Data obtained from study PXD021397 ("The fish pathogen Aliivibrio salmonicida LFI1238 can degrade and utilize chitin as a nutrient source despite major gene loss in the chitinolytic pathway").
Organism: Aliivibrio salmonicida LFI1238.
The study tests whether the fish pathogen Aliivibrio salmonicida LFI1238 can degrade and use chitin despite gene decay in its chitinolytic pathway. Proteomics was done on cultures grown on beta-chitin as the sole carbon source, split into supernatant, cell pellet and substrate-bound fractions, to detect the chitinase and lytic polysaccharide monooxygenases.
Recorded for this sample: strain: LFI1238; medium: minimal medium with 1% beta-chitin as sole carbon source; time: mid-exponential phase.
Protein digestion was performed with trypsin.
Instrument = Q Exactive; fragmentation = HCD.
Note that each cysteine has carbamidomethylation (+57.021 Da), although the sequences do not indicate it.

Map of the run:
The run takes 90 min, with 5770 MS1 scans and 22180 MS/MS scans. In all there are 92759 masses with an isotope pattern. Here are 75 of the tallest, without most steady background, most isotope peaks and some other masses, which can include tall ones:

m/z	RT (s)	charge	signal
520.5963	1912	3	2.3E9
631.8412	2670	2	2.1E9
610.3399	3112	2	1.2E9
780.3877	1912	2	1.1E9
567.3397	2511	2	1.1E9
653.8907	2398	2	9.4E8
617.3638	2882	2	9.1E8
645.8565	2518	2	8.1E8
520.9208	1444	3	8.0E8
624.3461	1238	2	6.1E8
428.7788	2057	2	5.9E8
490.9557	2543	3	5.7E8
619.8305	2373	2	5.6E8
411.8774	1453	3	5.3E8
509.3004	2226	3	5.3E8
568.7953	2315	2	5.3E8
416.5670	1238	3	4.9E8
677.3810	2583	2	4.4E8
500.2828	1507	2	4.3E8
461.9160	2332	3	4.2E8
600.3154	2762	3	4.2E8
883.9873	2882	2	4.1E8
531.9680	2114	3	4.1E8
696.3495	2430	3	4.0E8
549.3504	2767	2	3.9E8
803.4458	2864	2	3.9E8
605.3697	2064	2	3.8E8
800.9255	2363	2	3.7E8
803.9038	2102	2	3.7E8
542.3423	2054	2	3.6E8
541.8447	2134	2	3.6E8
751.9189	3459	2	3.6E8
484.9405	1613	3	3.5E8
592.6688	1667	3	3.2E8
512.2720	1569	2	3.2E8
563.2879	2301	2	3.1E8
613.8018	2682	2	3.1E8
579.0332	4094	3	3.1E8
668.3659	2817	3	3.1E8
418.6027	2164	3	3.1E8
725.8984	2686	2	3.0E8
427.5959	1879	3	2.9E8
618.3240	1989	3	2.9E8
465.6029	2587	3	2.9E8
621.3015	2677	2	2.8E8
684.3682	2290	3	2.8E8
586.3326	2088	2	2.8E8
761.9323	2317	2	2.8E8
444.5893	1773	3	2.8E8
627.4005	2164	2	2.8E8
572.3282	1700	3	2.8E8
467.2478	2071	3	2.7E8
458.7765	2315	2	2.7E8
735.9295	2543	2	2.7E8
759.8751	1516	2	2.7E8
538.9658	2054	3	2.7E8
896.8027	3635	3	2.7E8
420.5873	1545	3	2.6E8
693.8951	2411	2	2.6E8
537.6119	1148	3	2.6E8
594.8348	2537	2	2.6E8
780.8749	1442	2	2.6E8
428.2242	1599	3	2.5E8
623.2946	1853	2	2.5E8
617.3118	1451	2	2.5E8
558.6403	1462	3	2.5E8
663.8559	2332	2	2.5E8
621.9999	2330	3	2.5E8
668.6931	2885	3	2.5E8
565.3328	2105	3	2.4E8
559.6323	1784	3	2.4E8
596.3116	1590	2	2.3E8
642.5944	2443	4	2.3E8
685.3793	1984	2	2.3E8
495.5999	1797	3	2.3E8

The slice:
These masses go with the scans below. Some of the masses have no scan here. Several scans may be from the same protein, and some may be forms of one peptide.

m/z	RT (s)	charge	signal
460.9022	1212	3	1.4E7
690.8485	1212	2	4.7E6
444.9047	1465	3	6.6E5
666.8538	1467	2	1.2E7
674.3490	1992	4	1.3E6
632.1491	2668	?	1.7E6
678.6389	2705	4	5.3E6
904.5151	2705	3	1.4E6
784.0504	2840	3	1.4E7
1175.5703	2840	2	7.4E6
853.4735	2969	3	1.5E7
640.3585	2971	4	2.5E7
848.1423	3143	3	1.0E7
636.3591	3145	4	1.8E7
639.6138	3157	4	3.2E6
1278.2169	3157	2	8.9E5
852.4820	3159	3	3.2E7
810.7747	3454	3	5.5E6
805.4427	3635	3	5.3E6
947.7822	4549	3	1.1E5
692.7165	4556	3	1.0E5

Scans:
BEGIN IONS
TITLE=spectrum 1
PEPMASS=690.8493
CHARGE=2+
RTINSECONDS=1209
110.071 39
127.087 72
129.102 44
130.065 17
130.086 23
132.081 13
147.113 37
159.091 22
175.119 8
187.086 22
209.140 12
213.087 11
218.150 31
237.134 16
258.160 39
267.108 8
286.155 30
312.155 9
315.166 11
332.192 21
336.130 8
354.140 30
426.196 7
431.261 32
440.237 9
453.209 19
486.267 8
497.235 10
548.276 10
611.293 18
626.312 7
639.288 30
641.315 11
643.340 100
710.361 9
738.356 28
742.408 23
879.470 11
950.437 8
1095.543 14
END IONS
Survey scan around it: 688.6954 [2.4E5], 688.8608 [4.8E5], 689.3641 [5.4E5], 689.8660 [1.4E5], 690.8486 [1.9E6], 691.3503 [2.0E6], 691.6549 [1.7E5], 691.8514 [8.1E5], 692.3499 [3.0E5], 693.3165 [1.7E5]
Assignment: VWSEHVPDVNAK
Confidence in the match: 0.99
From: Immunogenic protein (VSAL_I1229, B6EJP9)
Interpreted peaks: [(643.340, "y6"), (129.102, "y1-H2O"), (110.071, "imm(H)"), (258.160, "a2"), (147.113, "y1"), (431.261, "y4"), (218.150, "y2"), (286.155, "b2"), (639.288, "b5"), (354.140, "internal SEH"), (738.356, "b6"), (130.086, "y1-NH3"), (742.408, "y7"), (159.091, "imm(W)"), (332.192, "y3"), (453.209, "internal SEHV"), (611.293, "a5"), (237.134, "internal HV"), (1095.543, "y10"), (209.140, "internal HV-CO"), (641.315, "y11(2+)"), (879.470, "y8"), (315.166, "y3-NH3"), (213.087, "internal PD"), (548.276, "y10(2+)"), (497.235, "internal PDVNA"), (710.361, "a6"), (312.155, "internal VPD"), (440.237, "y8(2+)"), (267.108, "internal EH"), (336.130, "internal SEH-H2O"), (950.437, "b8"), (426.196, "internal PDVN"), (626.312, "y6-NH3")]

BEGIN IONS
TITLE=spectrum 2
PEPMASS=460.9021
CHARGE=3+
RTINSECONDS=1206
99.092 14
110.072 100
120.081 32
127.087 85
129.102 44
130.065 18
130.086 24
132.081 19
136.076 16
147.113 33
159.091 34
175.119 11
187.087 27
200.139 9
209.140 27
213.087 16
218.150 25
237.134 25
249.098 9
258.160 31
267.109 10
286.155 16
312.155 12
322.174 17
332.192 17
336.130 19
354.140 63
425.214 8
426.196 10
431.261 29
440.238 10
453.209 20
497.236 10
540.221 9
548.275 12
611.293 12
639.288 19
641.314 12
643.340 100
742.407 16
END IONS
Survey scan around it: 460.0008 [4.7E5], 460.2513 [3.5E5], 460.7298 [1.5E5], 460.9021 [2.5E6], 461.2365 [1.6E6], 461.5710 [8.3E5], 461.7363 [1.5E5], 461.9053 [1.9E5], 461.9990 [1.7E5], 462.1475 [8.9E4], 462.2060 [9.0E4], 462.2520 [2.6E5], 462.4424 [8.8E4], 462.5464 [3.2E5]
Same neutral mass as scan 1, at another charge and at about the same time. Recurring here: scan 1's y2, y3, y4, y6, y7, y8(2+), y10(2+) and y11(2+).
Assignment: VWSEHVPDVNAK
Confidence in the match: 0.99
From: Immunogenic protein (VSAL_I1229, B6EJP9)
Interpreted peaks: [(110.072, "imm(H)"), (643.340, "y6"), (354.140, "internal SEH"), (129.102, "y1-H2O"), (159.091, "imm(W)"), (147.113, "y1"), (258.160, "a2"), (431.261, "y4"), (209.140, "internal HV-CO"), (218.150, "y2"), (237.134, "internal HV"), (130.086, "y1-NH3"), (453.209, "internal SEHV"), (639.288, "b5"), (336.130, "internal SEH-H2O"), (332.192, "y3"), (322.174, "y6(2+)"), (213.087, "internal PD"), (742.407, "y7"), (286.155, "b2"), (312.155, "internal VPD"), (548.275, "y10(2+)"), (611.293, "a5"), (641.314, "y11(2+)"), (267.109, "internal EH"), (497.236, "internal PDVNA"), (440.238, "y8(2+)"), (426.196, "internal PDVN"), (200.139, "y2-H2O"), (249.098, "internal EH-H2O"), (540.221, "internal WSEH")]

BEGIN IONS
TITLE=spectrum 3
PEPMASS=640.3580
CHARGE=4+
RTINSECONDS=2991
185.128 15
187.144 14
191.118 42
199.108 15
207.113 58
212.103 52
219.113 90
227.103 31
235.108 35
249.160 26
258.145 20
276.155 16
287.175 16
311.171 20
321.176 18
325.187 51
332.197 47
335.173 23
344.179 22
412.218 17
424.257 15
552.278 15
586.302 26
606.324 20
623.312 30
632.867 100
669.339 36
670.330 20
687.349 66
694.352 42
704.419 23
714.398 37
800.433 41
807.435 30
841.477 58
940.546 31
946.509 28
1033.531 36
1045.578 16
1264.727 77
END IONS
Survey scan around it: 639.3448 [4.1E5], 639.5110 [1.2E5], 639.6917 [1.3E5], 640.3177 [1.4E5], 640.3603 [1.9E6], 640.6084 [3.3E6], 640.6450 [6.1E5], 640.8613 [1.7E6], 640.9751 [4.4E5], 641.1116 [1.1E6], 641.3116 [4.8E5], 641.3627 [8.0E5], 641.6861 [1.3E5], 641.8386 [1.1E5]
Assignment: KM[Oxidation]PVNTLFALYPNLVHTLTLEK
Confidence in the match: 0.90
From: Immunogenic protein (VSAL_I1229, B6EJP9)
Interpreted peaks: [(632.867, "y11(2+)"), (219.113, "internal FA"), (1264.727, "y11"), (687.349, "b6"), (841.477, "y7"), (212.103, "internal PN"), (325.187, "internal PNL"), (332.197, "internal LFA"), (191.118, "internal FA-CO"), (800.433, "b7"), (714.398, "y12(2+)"), (669.339, "b6-H2O"), (940.546, "y8"), (586.302, "b5"), (704.419, "y6"), (335.173, "b6-H2O(2+)"), (344.179, "b6(2+)"), (258.145, "y2-H2O"), (311.171, "internal PVN"), (412.218, "internal PVNT"), (276.155, "y2"), (424.257, "internal PNLV"), (185.128, "internal AL")]

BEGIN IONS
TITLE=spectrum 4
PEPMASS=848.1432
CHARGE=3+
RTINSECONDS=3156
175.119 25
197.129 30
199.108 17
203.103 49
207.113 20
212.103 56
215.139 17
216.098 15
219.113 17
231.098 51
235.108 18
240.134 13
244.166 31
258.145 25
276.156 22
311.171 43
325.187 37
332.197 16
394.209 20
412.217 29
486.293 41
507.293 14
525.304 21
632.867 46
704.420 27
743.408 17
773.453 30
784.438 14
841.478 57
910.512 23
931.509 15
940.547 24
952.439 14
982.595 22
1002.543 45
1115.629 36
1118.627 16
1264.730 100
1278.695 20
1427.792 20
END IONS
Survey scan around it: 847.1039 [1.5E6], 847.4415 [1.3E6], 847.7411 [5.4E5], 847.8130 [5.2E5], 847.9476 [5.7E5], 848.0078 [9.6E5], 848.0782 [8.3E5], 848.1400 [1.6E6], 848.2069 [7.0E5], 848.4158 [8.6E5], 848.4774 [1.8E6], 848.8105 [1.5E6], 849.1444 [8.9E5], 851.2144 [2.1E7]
Compared with scan 3, the neutral mass is about 16.00 Da lighter. Recurring here: that scan's y2, y6, y7, y8, y11 and y11(2+). Moved by the same mass: that scan's b7 to 784.438.
Assignment: KMPVNTLFALYPNLVHTLTLEK
Confidence in the match: 0.90
From: Immunogenic protein (VSAL_I1229, B6EJP9)
Interpreted peaks: [(1264.730, "y11"), (841.478, "y7"), (632.867, "y11(2+)"), (1002.543, "b9"), (311.171, "internal PVN"), (325.187, "internal PNL"), (1115.629, "b10"), (412.217, "internal PVNT"), (704.420, "y6"), (258.145, "y2-H2O"), (940.547, "y8"), (276.156, "y2"), (525.304, "internal PVNTL"), (1278.695, "b11"), (1427.792, "y12"), (332.197, "internal LFA"), (931.509, "b8"), (784.438, "b7")]

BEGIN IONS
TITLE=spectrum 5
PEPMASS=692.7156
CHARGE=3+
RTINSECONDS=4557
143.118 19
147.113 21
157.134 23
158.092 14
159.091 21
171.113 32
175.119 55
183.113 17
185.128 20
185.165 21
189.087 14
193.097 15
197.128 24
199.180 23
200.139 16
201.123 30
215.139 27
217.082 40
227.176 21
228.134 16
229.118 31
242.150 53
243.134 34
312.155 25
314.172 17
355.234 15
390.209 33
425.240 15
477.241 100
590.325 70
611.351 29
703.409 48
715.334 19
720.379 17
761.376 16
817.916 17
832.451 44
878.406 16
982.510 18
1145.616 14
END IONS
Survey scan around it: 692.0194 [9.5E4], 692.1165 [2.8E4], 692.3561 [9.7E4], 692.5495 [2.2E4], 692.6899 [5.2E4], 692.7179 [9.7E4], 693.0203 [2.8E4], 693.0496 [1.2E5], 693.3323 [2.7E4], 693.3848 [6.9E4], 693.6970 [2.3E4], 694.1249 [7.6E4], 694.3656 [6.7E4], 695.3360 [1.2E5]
Assignment: GALYLNSVIEALEILSSQR
Confidence in the match: 0.90
From: HTH-type transcriptional regulator, LysR family (VSAL_I1252, B6EJZ0)
Interpreted peaks: [(477.241, "y4"), (590.325, "y5"), (175.119, "y1"), (242.150, "b3"), (703.409, "y6"), (832.451, "y7"), (390.209, "y3"), (314.172, "internal IEA"), (1145.616, "y10"), (158.092, "y1-NH3")]

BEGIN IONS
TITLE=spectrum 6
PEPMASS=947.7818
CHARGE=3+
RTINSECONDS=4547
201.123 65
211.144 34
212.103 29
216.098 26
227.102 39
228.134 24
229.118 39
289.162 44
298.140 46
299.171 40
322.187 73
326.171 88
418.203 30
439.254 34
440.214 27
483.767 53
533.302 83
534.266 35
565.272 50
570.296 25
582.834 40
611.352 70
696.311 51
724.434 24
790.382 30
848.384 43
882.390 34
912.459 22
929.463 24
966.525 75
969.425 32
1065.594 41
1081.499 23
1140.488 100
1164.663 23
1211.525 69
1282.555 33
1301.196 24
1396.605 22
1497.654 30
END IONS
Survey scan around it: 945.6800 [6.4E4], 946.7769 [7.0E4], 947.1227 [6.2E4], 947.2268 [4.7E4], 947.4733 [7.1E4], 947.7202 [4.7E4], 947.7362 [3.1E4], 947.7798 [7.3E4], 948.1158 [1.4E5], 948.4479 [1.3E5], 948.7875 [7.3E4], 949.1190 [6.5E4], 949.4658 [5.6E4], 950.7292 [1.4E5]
Assignment: ANIPLDLMYDVVTNAAGNSWMFENR
Confidence in the match: 0.99
From: L-threonate dehydrogenase (VSAL_II0104, B6EQ89)
Interpreted peaks: [(1140.488, "y9"), (326.171, "internal PLD"), (1211.525, "y10"), (696.311, "y5"), (565.272, "y4"), (289.162, "y2"), (299.171, "b3"), (882.390, "y6"), (439.254, "internal IPLD"), (1282.555, "y11"), (969.425, "y7"), (418.203, "y3"), (1497.654, "y13"), (570.296, "internal PLDLM"), (1396.605, "y12")]

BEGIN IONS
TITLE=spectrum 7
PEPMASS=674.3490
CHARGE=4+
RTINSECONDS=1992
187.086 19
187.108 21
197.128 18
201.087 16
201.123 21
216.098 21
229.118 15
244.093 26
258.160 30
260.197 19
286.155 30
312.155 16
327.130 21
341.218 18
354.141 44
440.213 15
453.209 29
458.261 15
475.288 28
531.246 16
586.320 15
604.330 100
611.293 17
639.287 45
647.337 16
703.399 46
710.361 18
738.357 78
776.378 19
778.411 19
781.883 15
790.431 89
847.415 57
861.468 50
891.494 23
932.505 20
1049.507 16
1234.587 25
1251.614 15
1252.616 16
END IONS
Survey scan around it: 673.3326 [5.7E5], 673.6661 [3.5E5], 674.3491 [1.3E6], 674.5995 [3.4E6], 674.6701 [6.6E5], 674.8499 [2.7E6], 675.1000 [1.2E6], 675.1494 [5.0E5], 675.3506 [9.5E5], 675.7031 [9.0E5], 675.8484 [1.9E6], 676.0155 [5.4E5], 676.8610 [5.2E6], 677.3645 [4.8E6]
Against scan 1, the neutral mass is about 1313.68 Da heavier. The peaks in common include that scan's b2, b5 and b6.
Assignment: VWSEHVPDVNAKAEVTAASVENTIK
Confidence in the match: 0.99
From: Immunogenic protein (VSAL_I1229, B6EJP9)
Interpreted peaks: [(604.330, "y5"), (790.431, "y7"), (738.357, "b6"), (861.468, "y8"), (703.399, "y6"), (639.287, "b5"), (354.141, "internal SEH"), (258.160, "a2"), (286.155, "b2"), (453.209, "internal SEHV"), (475.288, "y4"), (244.093, "internal EN"), (1234.587, "b11"), (201.123, "internal VT"), (187.108, "internal SV"), (216.098, "internal NT"), (932.505, "y9"), (260.197, "y2"), (710.361, "a6"), (197.128, "internal VP"), (611.293, "a5"), (201.087, "internal AE"), (1049.507, "b9"), (312.155, "internal VPD"), (586.320, "y5-H2O"), (229.118, "internal EV"), (781.883, "b14(2+)"), (458.261, "y4-NH3")]

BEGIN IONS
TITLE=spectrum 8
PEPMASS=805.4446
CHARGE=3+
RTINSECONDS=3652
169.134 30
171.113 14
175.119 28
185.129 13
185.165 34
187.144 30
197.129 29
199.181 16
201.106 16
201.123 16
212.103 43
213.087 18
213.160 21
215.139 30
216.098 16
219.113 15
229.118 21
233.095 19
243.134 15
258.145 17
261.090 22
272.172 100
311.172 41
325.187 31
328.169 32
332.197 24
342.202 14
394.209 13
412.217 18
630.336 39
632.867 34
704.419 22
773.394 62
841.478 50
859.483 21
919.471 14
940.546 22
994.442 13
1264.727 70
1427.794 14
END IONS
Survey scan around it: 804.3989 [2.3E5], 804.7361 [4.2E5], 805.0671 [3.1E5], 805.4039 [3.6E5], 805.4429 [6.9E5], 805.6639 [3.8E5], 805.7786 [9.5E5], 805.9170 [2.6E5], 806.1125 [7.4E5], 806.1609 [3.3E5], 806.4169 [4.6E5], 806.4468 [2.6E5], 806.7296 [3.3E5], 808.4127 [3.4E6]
Relative to scan 4, the neutral mass is about 128.10 Da lighter. Shared peaks include scan 4's y6, y7, y8, y11, y11(2+) and y12.
Assignment: MPVNTLFALYPNLVHTLTLEK
Confidence in the match: 0.90
From: Immunogenic protein (VSAL_I1229, B6EJP9)
Interpreted peaks: [(1264.727, "y11"), (841.478, "y7"), (311.172, "internal PVN"), (632.867, "y11(2+)"), (328.169, "b3"), (325.187, "internal PNL"), (332.197, "internal LFA"), (704.419, "y6"), (940.546, "y8"), (412.217, "internal PVNT"), (258.145, "y2-H2O"), (201.106, "a2"), (1427.794, "y12")]

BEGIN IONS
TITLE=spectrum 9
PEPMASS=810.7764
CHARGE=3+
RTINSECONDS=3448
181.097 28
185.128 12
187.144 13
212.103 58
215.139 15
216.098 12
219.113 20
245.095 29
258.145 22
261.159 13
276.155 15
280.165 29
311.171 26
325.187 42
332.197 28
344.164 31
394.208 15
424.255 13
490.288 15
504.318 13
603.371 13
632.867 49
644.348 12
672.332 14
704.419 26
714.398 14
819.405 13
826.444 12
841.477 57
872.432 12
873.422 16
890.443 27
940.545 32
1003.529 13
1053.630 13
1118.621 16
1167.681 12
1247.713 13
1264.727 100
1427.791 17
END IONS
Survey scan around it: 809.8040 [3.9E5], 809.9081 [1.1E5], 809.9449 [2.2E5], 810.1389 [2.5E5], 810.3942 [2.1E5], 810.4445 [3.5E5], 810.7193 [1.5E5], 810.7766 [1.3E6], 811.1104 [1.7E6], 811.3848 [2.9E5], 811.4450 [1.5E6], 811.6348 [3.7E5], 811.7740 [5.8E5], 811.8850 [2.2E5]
Compared with scan 8, the neutral mass is about 16.00 Da heavier. The peaks in common include scan 8's y6, y7, y8, y11, y11(2+) and y12. Shifted by that mass: that scan's b3 to 344.164.
Assignment: M[Oxidation]PVNTLFALYPNLVHTLTLEK
Confidence in the match: 0.99
From: Immunogenic protein (VSAL_I1229, B6EJP9)
Interpreted peaks: [(1264.727, "y11"), (212.103, "internal PN"), (841.477, "y7"), (632.867, "y11(2+)"), (325.187, "internal PNL"), (940.545, "y8"), (344.164, "b3"), (280.165, "b3-CH4SO"), (245.095, "b2"), (332.197, "internal LFA"), (181.097, "b2-CH4SO"), (890.443, "b8"), (311.171, "internal PVN"), (704.419, "y6"), (258.145, "y2-H2O"), (219.113, "internal FA"), (1427.791, "y12"), (873.422, "b8-NH3"), (215.139, "internal TL"), (276.155, "y2"), (490.288, "y4"), (394.208, "b4-CH4SO"), (714.398, "y12(2+)"), (672.332, "b6"), (187.144, "internal TL-CO"), (819.405, "b7"), (1003.529, "b9"), (603.371, "y5"), (424.255, "internal PNLV"), (1053.630, "y9"), (261.159, "internal LF"), (1167.681, "y10"), (644.348, "a6"), (872.432, "b8-H2O"), (826.444, "b8-CH4SO"), (216.098, "internal NT"), (185.128, "internal AL")]

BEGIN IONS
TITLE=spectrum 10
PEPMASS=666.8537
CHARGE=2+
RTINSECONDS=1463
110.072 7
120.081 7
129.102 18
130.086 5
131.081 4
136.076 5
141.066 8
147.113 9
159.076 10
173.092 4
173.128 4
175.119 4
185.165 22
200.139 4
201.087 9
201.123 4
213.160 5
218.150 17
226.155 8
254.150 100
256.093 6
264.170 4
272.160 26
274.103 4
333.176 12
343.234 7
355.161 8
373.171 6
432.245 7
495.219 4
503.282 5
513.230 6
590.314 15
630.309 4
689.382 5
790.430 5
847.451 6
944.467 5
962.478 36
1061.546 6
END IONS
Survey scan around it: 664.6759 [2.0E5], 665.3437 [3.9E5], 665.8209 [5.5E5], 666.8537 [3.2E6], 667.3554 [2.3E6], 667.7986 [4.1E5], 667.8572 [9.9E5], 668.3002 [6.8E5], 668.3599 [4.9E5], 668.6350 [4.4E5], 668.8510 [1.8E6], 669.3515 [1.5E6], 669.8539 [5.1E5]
Assignment: AEVTAASVENTIK
Confidence in the match: 0.85
From: Immunogenic protein (VSAL_I1229, B6EJP9)
Interpreted peaks: [(272.160, "a3"), (129.102, "y1-H2O"), (201.087, "b2"), (147.113, "y1"), (343.234, "y3-H2O"), (790.430, "y7"), (130.086, "y1-NH3"), (173.092, "a2"), (630.309, "b7")]

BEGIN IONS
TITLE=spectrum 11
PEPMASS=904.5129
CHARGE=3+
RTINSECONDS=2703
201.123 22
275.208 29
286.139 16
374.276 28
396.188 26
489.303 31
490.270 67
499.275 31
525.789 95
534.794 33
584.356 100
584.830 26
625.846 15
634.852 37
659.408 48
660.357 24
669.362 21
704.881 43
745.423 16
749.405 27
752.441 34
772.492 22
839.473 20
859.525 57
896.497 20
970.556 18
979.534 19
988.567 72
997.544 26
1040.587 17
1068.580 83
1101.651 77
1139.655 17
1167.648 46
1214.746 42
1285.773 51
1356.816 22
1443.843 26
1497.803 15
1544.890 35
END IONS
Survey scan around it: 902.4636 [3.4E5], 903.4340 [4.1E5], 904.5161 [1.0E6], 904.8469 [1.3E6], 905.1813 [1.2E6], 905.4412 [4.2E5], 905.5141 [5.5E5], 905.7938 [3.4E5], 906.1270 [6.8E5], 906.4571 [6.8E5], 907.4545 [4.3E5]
Assignment: RVSLGAPASGTAVTSAALLESLGIDVKK
Confidence in the match: 0.99
From: Immunogenic protein (VSAL_I1229, B6EJP9)
Interpreted peaks: [(584.356, "b6"), (525.789, "b12-H2O(2+)"), (1068.580, "b12"), (1101.651, "y10"), (988.567, "y9"), (490.270, "b11-H2O(2+)"), (859.525, "y8"), (1285.773, "y12"), (659.408, "y6"), (1167.648, "b13"), (704.881, "b16-H2O(2+)"), (1214.746, "y11"), (634.852, "b14(2+)"), (1544.890, "y15"), (752.441, "b8"), (534.794, "b12(2+)"), (489.303, "y4"), (499.275, "b11(2+)"), (275.208, "y2"), (374.276, "y3"), (749.405, "b17(2+)"), (997.544, "b11"), (1443.843, "y14"), (201.123, "internal SL"), (1356.816, "y13"), (772.492, "y7"), (669.362, "b15-H2O(2+)"), (896.497, "b10"), (839.473, "b9"), (979.534, "b11-H2O"), (970.556, "y9-H2O"), (1040.587, "a12"), (1139.655, "a13"), (286.139, "internal GID"), (1497.803, "b17"), (625.846, "b14-H2O(2+)")]

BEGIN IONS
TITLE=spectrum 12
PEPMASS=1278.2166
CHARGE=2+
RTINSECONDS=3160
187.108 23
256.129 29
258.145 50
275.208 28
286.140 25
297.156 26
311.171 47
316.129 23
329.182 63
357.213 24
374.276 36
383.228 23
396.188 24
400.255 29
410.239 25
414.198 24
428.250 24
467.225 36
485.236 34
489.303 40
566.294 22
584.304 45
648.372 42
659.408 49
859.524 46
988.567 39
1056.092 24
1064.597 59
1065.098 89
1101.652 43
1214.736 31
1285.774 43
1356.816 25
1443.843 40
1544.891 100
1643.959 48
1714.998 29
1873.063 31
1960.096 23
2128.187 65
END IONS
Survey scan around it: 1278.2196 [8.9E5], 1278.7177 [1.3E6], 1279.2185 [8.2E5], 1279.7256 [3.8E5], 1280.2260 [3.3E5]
Relative to scan 11, this peptide measures about 156.10 Da lighter. Recurring here: that scan's y8, y9, y10, y11, y12, y13, y14 and y15. Shifted by that mass: scan 11's b6 to 428.250 (b5 here).
Assignment: VSLGAPASGTAVTSAALLESLGIDVKK
Confidence in the match: 0.99
From: Immunogenic protein (VSAL_I1229, B6EJP9)
Interpreted peaks: [(1544.891, "y15"), (1065.098, "y22(2+)+i"), (2128.187, "y22"), (329.182, "internal SLGA"), (1064.597, "y22(2+)"), (258.145, "internal SLG"), (659.408, "y6"), (1643.959, "y16"), (859.524, "y8"), (1101.652, "y10"), (1285.774, "y12"), (489.303, "y4"), (1443.843, "y14"), (988.567, "y9"), (374.276, "y3"), (485.236, "internal PASGTA"), (1873.063, "y19"), (1214.736, "y11"), (1714.998, "y17"), (400.255, "a5"), (256.129, "internal PAS"), (275.208, "y2"), (297.156, "internal GAPA"), (286.140, "internal GID"), (1356.816, "y13"), (410.239, "b5-H2O"), (357.213, "b4"), (414.198, "internal PASGT"), (428.250, "b5"), (1056.092, "y22-NH3(2+)"), (1960.096, "y20"), (187.108, "b2")]

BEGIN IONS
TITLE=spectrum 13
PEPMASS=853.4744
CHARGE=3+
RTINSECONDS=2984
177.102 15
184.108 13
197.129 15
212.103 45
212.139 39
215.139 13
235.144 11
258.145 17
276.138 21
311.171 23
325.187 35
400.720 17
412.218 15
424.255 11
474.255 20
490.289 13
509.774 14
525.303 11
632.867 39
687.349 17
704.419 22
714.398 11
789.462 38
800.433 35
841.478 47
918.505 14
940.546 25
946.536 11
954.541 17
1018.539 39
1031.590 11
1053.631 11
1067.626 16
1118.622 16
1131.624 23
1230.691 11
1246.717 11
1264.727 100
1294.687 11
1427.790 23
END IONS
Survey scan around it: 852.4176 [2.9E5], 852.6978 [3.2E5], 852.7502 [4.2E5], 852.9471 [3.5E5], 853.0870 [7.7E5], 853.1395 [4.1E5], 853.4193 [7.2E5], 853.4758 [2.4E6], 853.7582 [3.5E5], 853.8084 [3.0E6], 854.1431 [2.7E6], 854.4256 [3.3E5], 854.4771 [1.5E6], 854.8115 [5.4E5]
Same neutral mass as scan 3, in a different charge state and at about the same time. Recurring here: that scan's b6, b7, y6, y7, y8, y11, y11(2+) and y12(2+).
Assignment: KM[Oxidation]PVNTLFALYPNLVHTLTLEK
Confidence in the match: 0.99
From: Immunogenic protein (VSAL_I1229, B6EJP9)
Interpreted peaks: [(1264.727, "y11"), (841.478, "y7"), (212.103, "internal PN"), (1018.539, "b9"), (632.867, "y11(2+)"), (212.139, "b2-CH4SO"), (800.433, "b7"), (325.187, "internal PNL"), (940.546, "y8"), (311.171, "internal PVN"), (1427.790, "y12"), (1131.624, "b10"), (704.419, "y6"), (276.138, "b2"), (474.255, "b8(2+)"), (258.145, "y2-H2O"), (954.541, "b9-CH4SO"), (687.349, "b6"), (400.720, "b7(2+)"), (1067.626, "b10-CH4SO"), (412.218, "internal PVNT"), (197.129, "internal PV"), (509.774, "b9(2+)"), (215.139, "internal TL"), (184.108, "internal PN-CO"), (490.289, "y4"), (714.398, "y12(2+)"), (424.255, "internal PNLV"), (1294.687, "b11"), (525.303, "internal PVNTL"), (1246.717, "y11-H2O"), (1053.631, "y9"), (1230.691, "b11-CH4SO")]

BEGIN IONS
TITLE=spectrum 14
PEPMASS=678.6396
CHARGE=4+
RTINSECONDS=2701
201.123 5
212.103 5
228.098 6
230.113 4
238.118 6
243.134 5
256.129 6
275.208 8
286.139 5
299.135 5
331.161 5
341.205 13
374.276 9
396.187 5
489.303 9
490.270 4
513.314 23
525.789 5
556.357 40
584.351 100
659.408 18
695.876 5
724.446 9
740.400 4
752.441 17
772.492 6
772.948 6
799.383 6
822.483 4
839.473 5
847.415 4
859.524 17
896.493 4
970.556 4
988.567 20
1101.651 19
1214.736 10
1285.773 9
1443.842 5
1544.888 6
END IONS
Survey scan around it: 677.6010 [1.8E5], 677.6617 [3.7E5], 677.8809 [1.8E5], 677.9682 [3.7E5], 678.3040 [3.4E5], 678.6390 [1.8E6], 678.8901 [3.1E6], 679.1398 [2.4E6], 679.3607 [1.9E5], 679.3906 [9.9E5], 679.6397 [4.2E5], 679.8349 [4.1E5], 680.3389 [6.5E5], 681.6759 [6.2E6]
Same neutral mass as scan 11, at another charge and at about the same time. Shared peaks include that scan's y7, y8, y9, y10, y11, y12, y14 and y15.
Assignment: RVSLGAPASGTAVTSAALLESLGIDVKK
Confidence in the match: 0.99
From: Immunogenic protein (VSAL_I1229, B6EJP9)
Interpreted peaks: [(584.351, "b6"), (556.357, "a6"), (513.314, "b5"), (988.567, "y9"), (1101.651, "y10"), (659.408, "y6"), (859.524, "y8"), (752.441, "b8"), (341.205, "b7(2+)"), (1214.736, "y11"), (1285.773, "y12"), (489.303, "y4"), (724.446, "a8"), (374.276, "y3"), (275.208, "y2"), (1544.888, "y15"), (772.492, "y7"), (256.129, "internal PAS"), (772.948, "y15(2+)"), (238.118, "internal PAS-H2O"), (839.473, "b9"), (201.123, "internal SL"), (286.139, "internal GID"), (525.789, "b12-H2O(2+)"), (1443.842, "y14"), (243.134, "internal LE"), (212.103, "internal GTA-H2O"), (331.161, "internal TSAA"), (896.493, "b10"), (970.556, "y9-H2O"), (822.483, "y16(2+)"), (230.113, "internal GTA"), (740.400, "b17-H2O(2+)"), (490.270, "b11-H2O(2+)")]

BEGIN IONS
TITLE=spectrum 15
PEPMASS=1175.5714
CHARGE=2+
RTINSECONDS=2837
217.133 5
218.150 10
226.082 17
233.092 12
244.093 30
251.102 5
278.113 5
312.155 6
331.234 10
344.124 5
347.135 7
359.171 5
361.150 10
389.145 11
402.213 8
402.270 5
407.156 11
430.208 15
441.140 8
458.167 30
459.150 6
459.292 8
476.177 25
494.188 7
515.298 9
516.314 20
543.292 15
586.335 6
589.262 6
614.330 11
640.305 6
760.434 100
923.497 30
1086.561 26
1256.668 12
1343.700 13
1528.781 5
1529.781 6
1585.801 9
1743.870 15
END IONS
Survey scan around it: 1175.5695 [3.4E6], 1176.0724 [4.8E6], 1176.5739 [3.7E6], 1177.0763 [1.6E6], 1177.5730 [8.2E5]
Assignment: ENYSIGTGGQSGIYYPFGGALAK
Confidence in the match: 0.99
From: Immunogenic protein (VSAL_I1229, B6EJP9)
Interpreted peaks: [(760.434, "y8"), (244.093, "b2"), (923.497, "y9"), (1086.561, "y10"), (476.177, "b4-H2O"), (516.314, "y6"), (226.082, "b2-H2O"), (1743.870, "y18"), (430.208, "internal PFGGA"), (543.292, "internal PFGGAL"), (1343.700, "y13"), (233.092, "internal YS-H2O"), (1256.668, "y12"), (407.156, "b3"), (389.145, "b3-H2O"), (331.234, "y3"), (218.150, "y2"), (1585.801, "y16"), (459.292, "y5"), (494.188, "b4"), (589.262, "b5-H2O"), (1529.781, "y15+i"), (402.270, "y4"), (359.171, "internal PFGG"), (278.113, "internal NY"), (1528.781, "y15"), (251.102, "internal YS")]

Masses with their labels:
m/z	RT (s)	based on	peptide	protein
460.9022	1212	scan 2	VWSEHVPDVNAK	Immunogenic protein (B6EJP9)
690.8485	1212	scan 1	VWSEHVPDVNAK	Immunogenic protein (B6EJP9)
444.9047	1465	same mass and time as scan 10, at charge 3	AEVTAASVENTIK	Immunogenic protein (B6EJP9)
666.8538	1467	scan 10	AEVTAASVENTIK	Immunogenic protein (B6EJP9)
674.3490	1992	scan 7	VWSEHVPDVNAKAEVTAASVENTIK	Immunogenic protein (B6EJP9)
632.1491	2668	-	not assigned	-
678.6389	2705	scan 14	RVSLGAPASGTAVTSAALLESLGIDVKK	Immunogenic protein (B6EJP9)
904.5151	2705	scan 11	RVSLGAPASGTAVTSAALLESLGIDVKK	Immunogenic protein (B6EJP9)
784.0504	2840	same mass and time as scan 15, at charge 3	ENYSIGTGGQSGIYYPFGGALAK	Immunogenic protein (B6EJP9)
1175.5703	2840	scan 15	ENYSIGTGGQSGIYYPFGGALAK	Immunogenic protein (B6EJP9)
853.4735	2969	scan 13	KM[Oxidation]PVNTLFALYPNLVHTLTLEK	Immunogenic protein (B6EJP9)
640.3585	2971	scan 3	KM[Oxidation]PVNTLFALYPNLVHTLTLEK	Immunogenic protein (B6EJP9)
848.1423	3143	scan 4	KMPVNTLFALYPNLVHTLTLEK	Immunogenic protein (B6EJP9)
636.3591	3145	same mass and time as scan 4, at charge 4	KMPVNTLFALYPNLVHTLTLEK	Immunogenic protein (B6EJP9)
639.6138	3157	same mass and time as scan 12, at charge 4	VSLGAPASGTAVTSAALLESLGIDVKK	Immunogenic protein (B6EJP9)
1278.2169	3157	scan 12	VSLGAPASGTAVTSAALLESLGIDVKK	Immunogenic protein (B6EJP9)
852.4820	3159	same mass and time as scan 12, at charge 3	VSLGAPASGTAVTSAALLESLGIDVKK	Immunogenic protein (B6EJP9)
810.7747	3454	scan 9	M[Oxidation]PVNTLFALYPNLVHTLTLEK	Immunogenic protein (B6EJP9)
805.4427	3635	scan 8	MPVNTLFALYPNLVHTLTLEK	Immunogenic protein (B6EJP9)
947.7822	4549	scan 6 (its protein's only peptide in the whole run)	ANIPLDLMYDVVTNAAGNSWMFENR	L-threonate dehydrogenase (B6EQ89) (rests on one peptide)
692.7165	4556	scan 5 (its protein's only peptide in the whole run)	GALYLNSVIEALEILSSQR	HTH-type transcriptional regulator, LysR family (B6EJZ0) (rests on one peptide)

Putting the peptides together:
- Scans 1, 2, 3, 4, 7, 8, 9, 10, 11, 12, 13, 14 and 15: 8 peptides of Immunogenic protein (VSAL_I1229, B6EJP9). These scans cover residues 23-70, 99-120 and 133-160 of its 310 residues.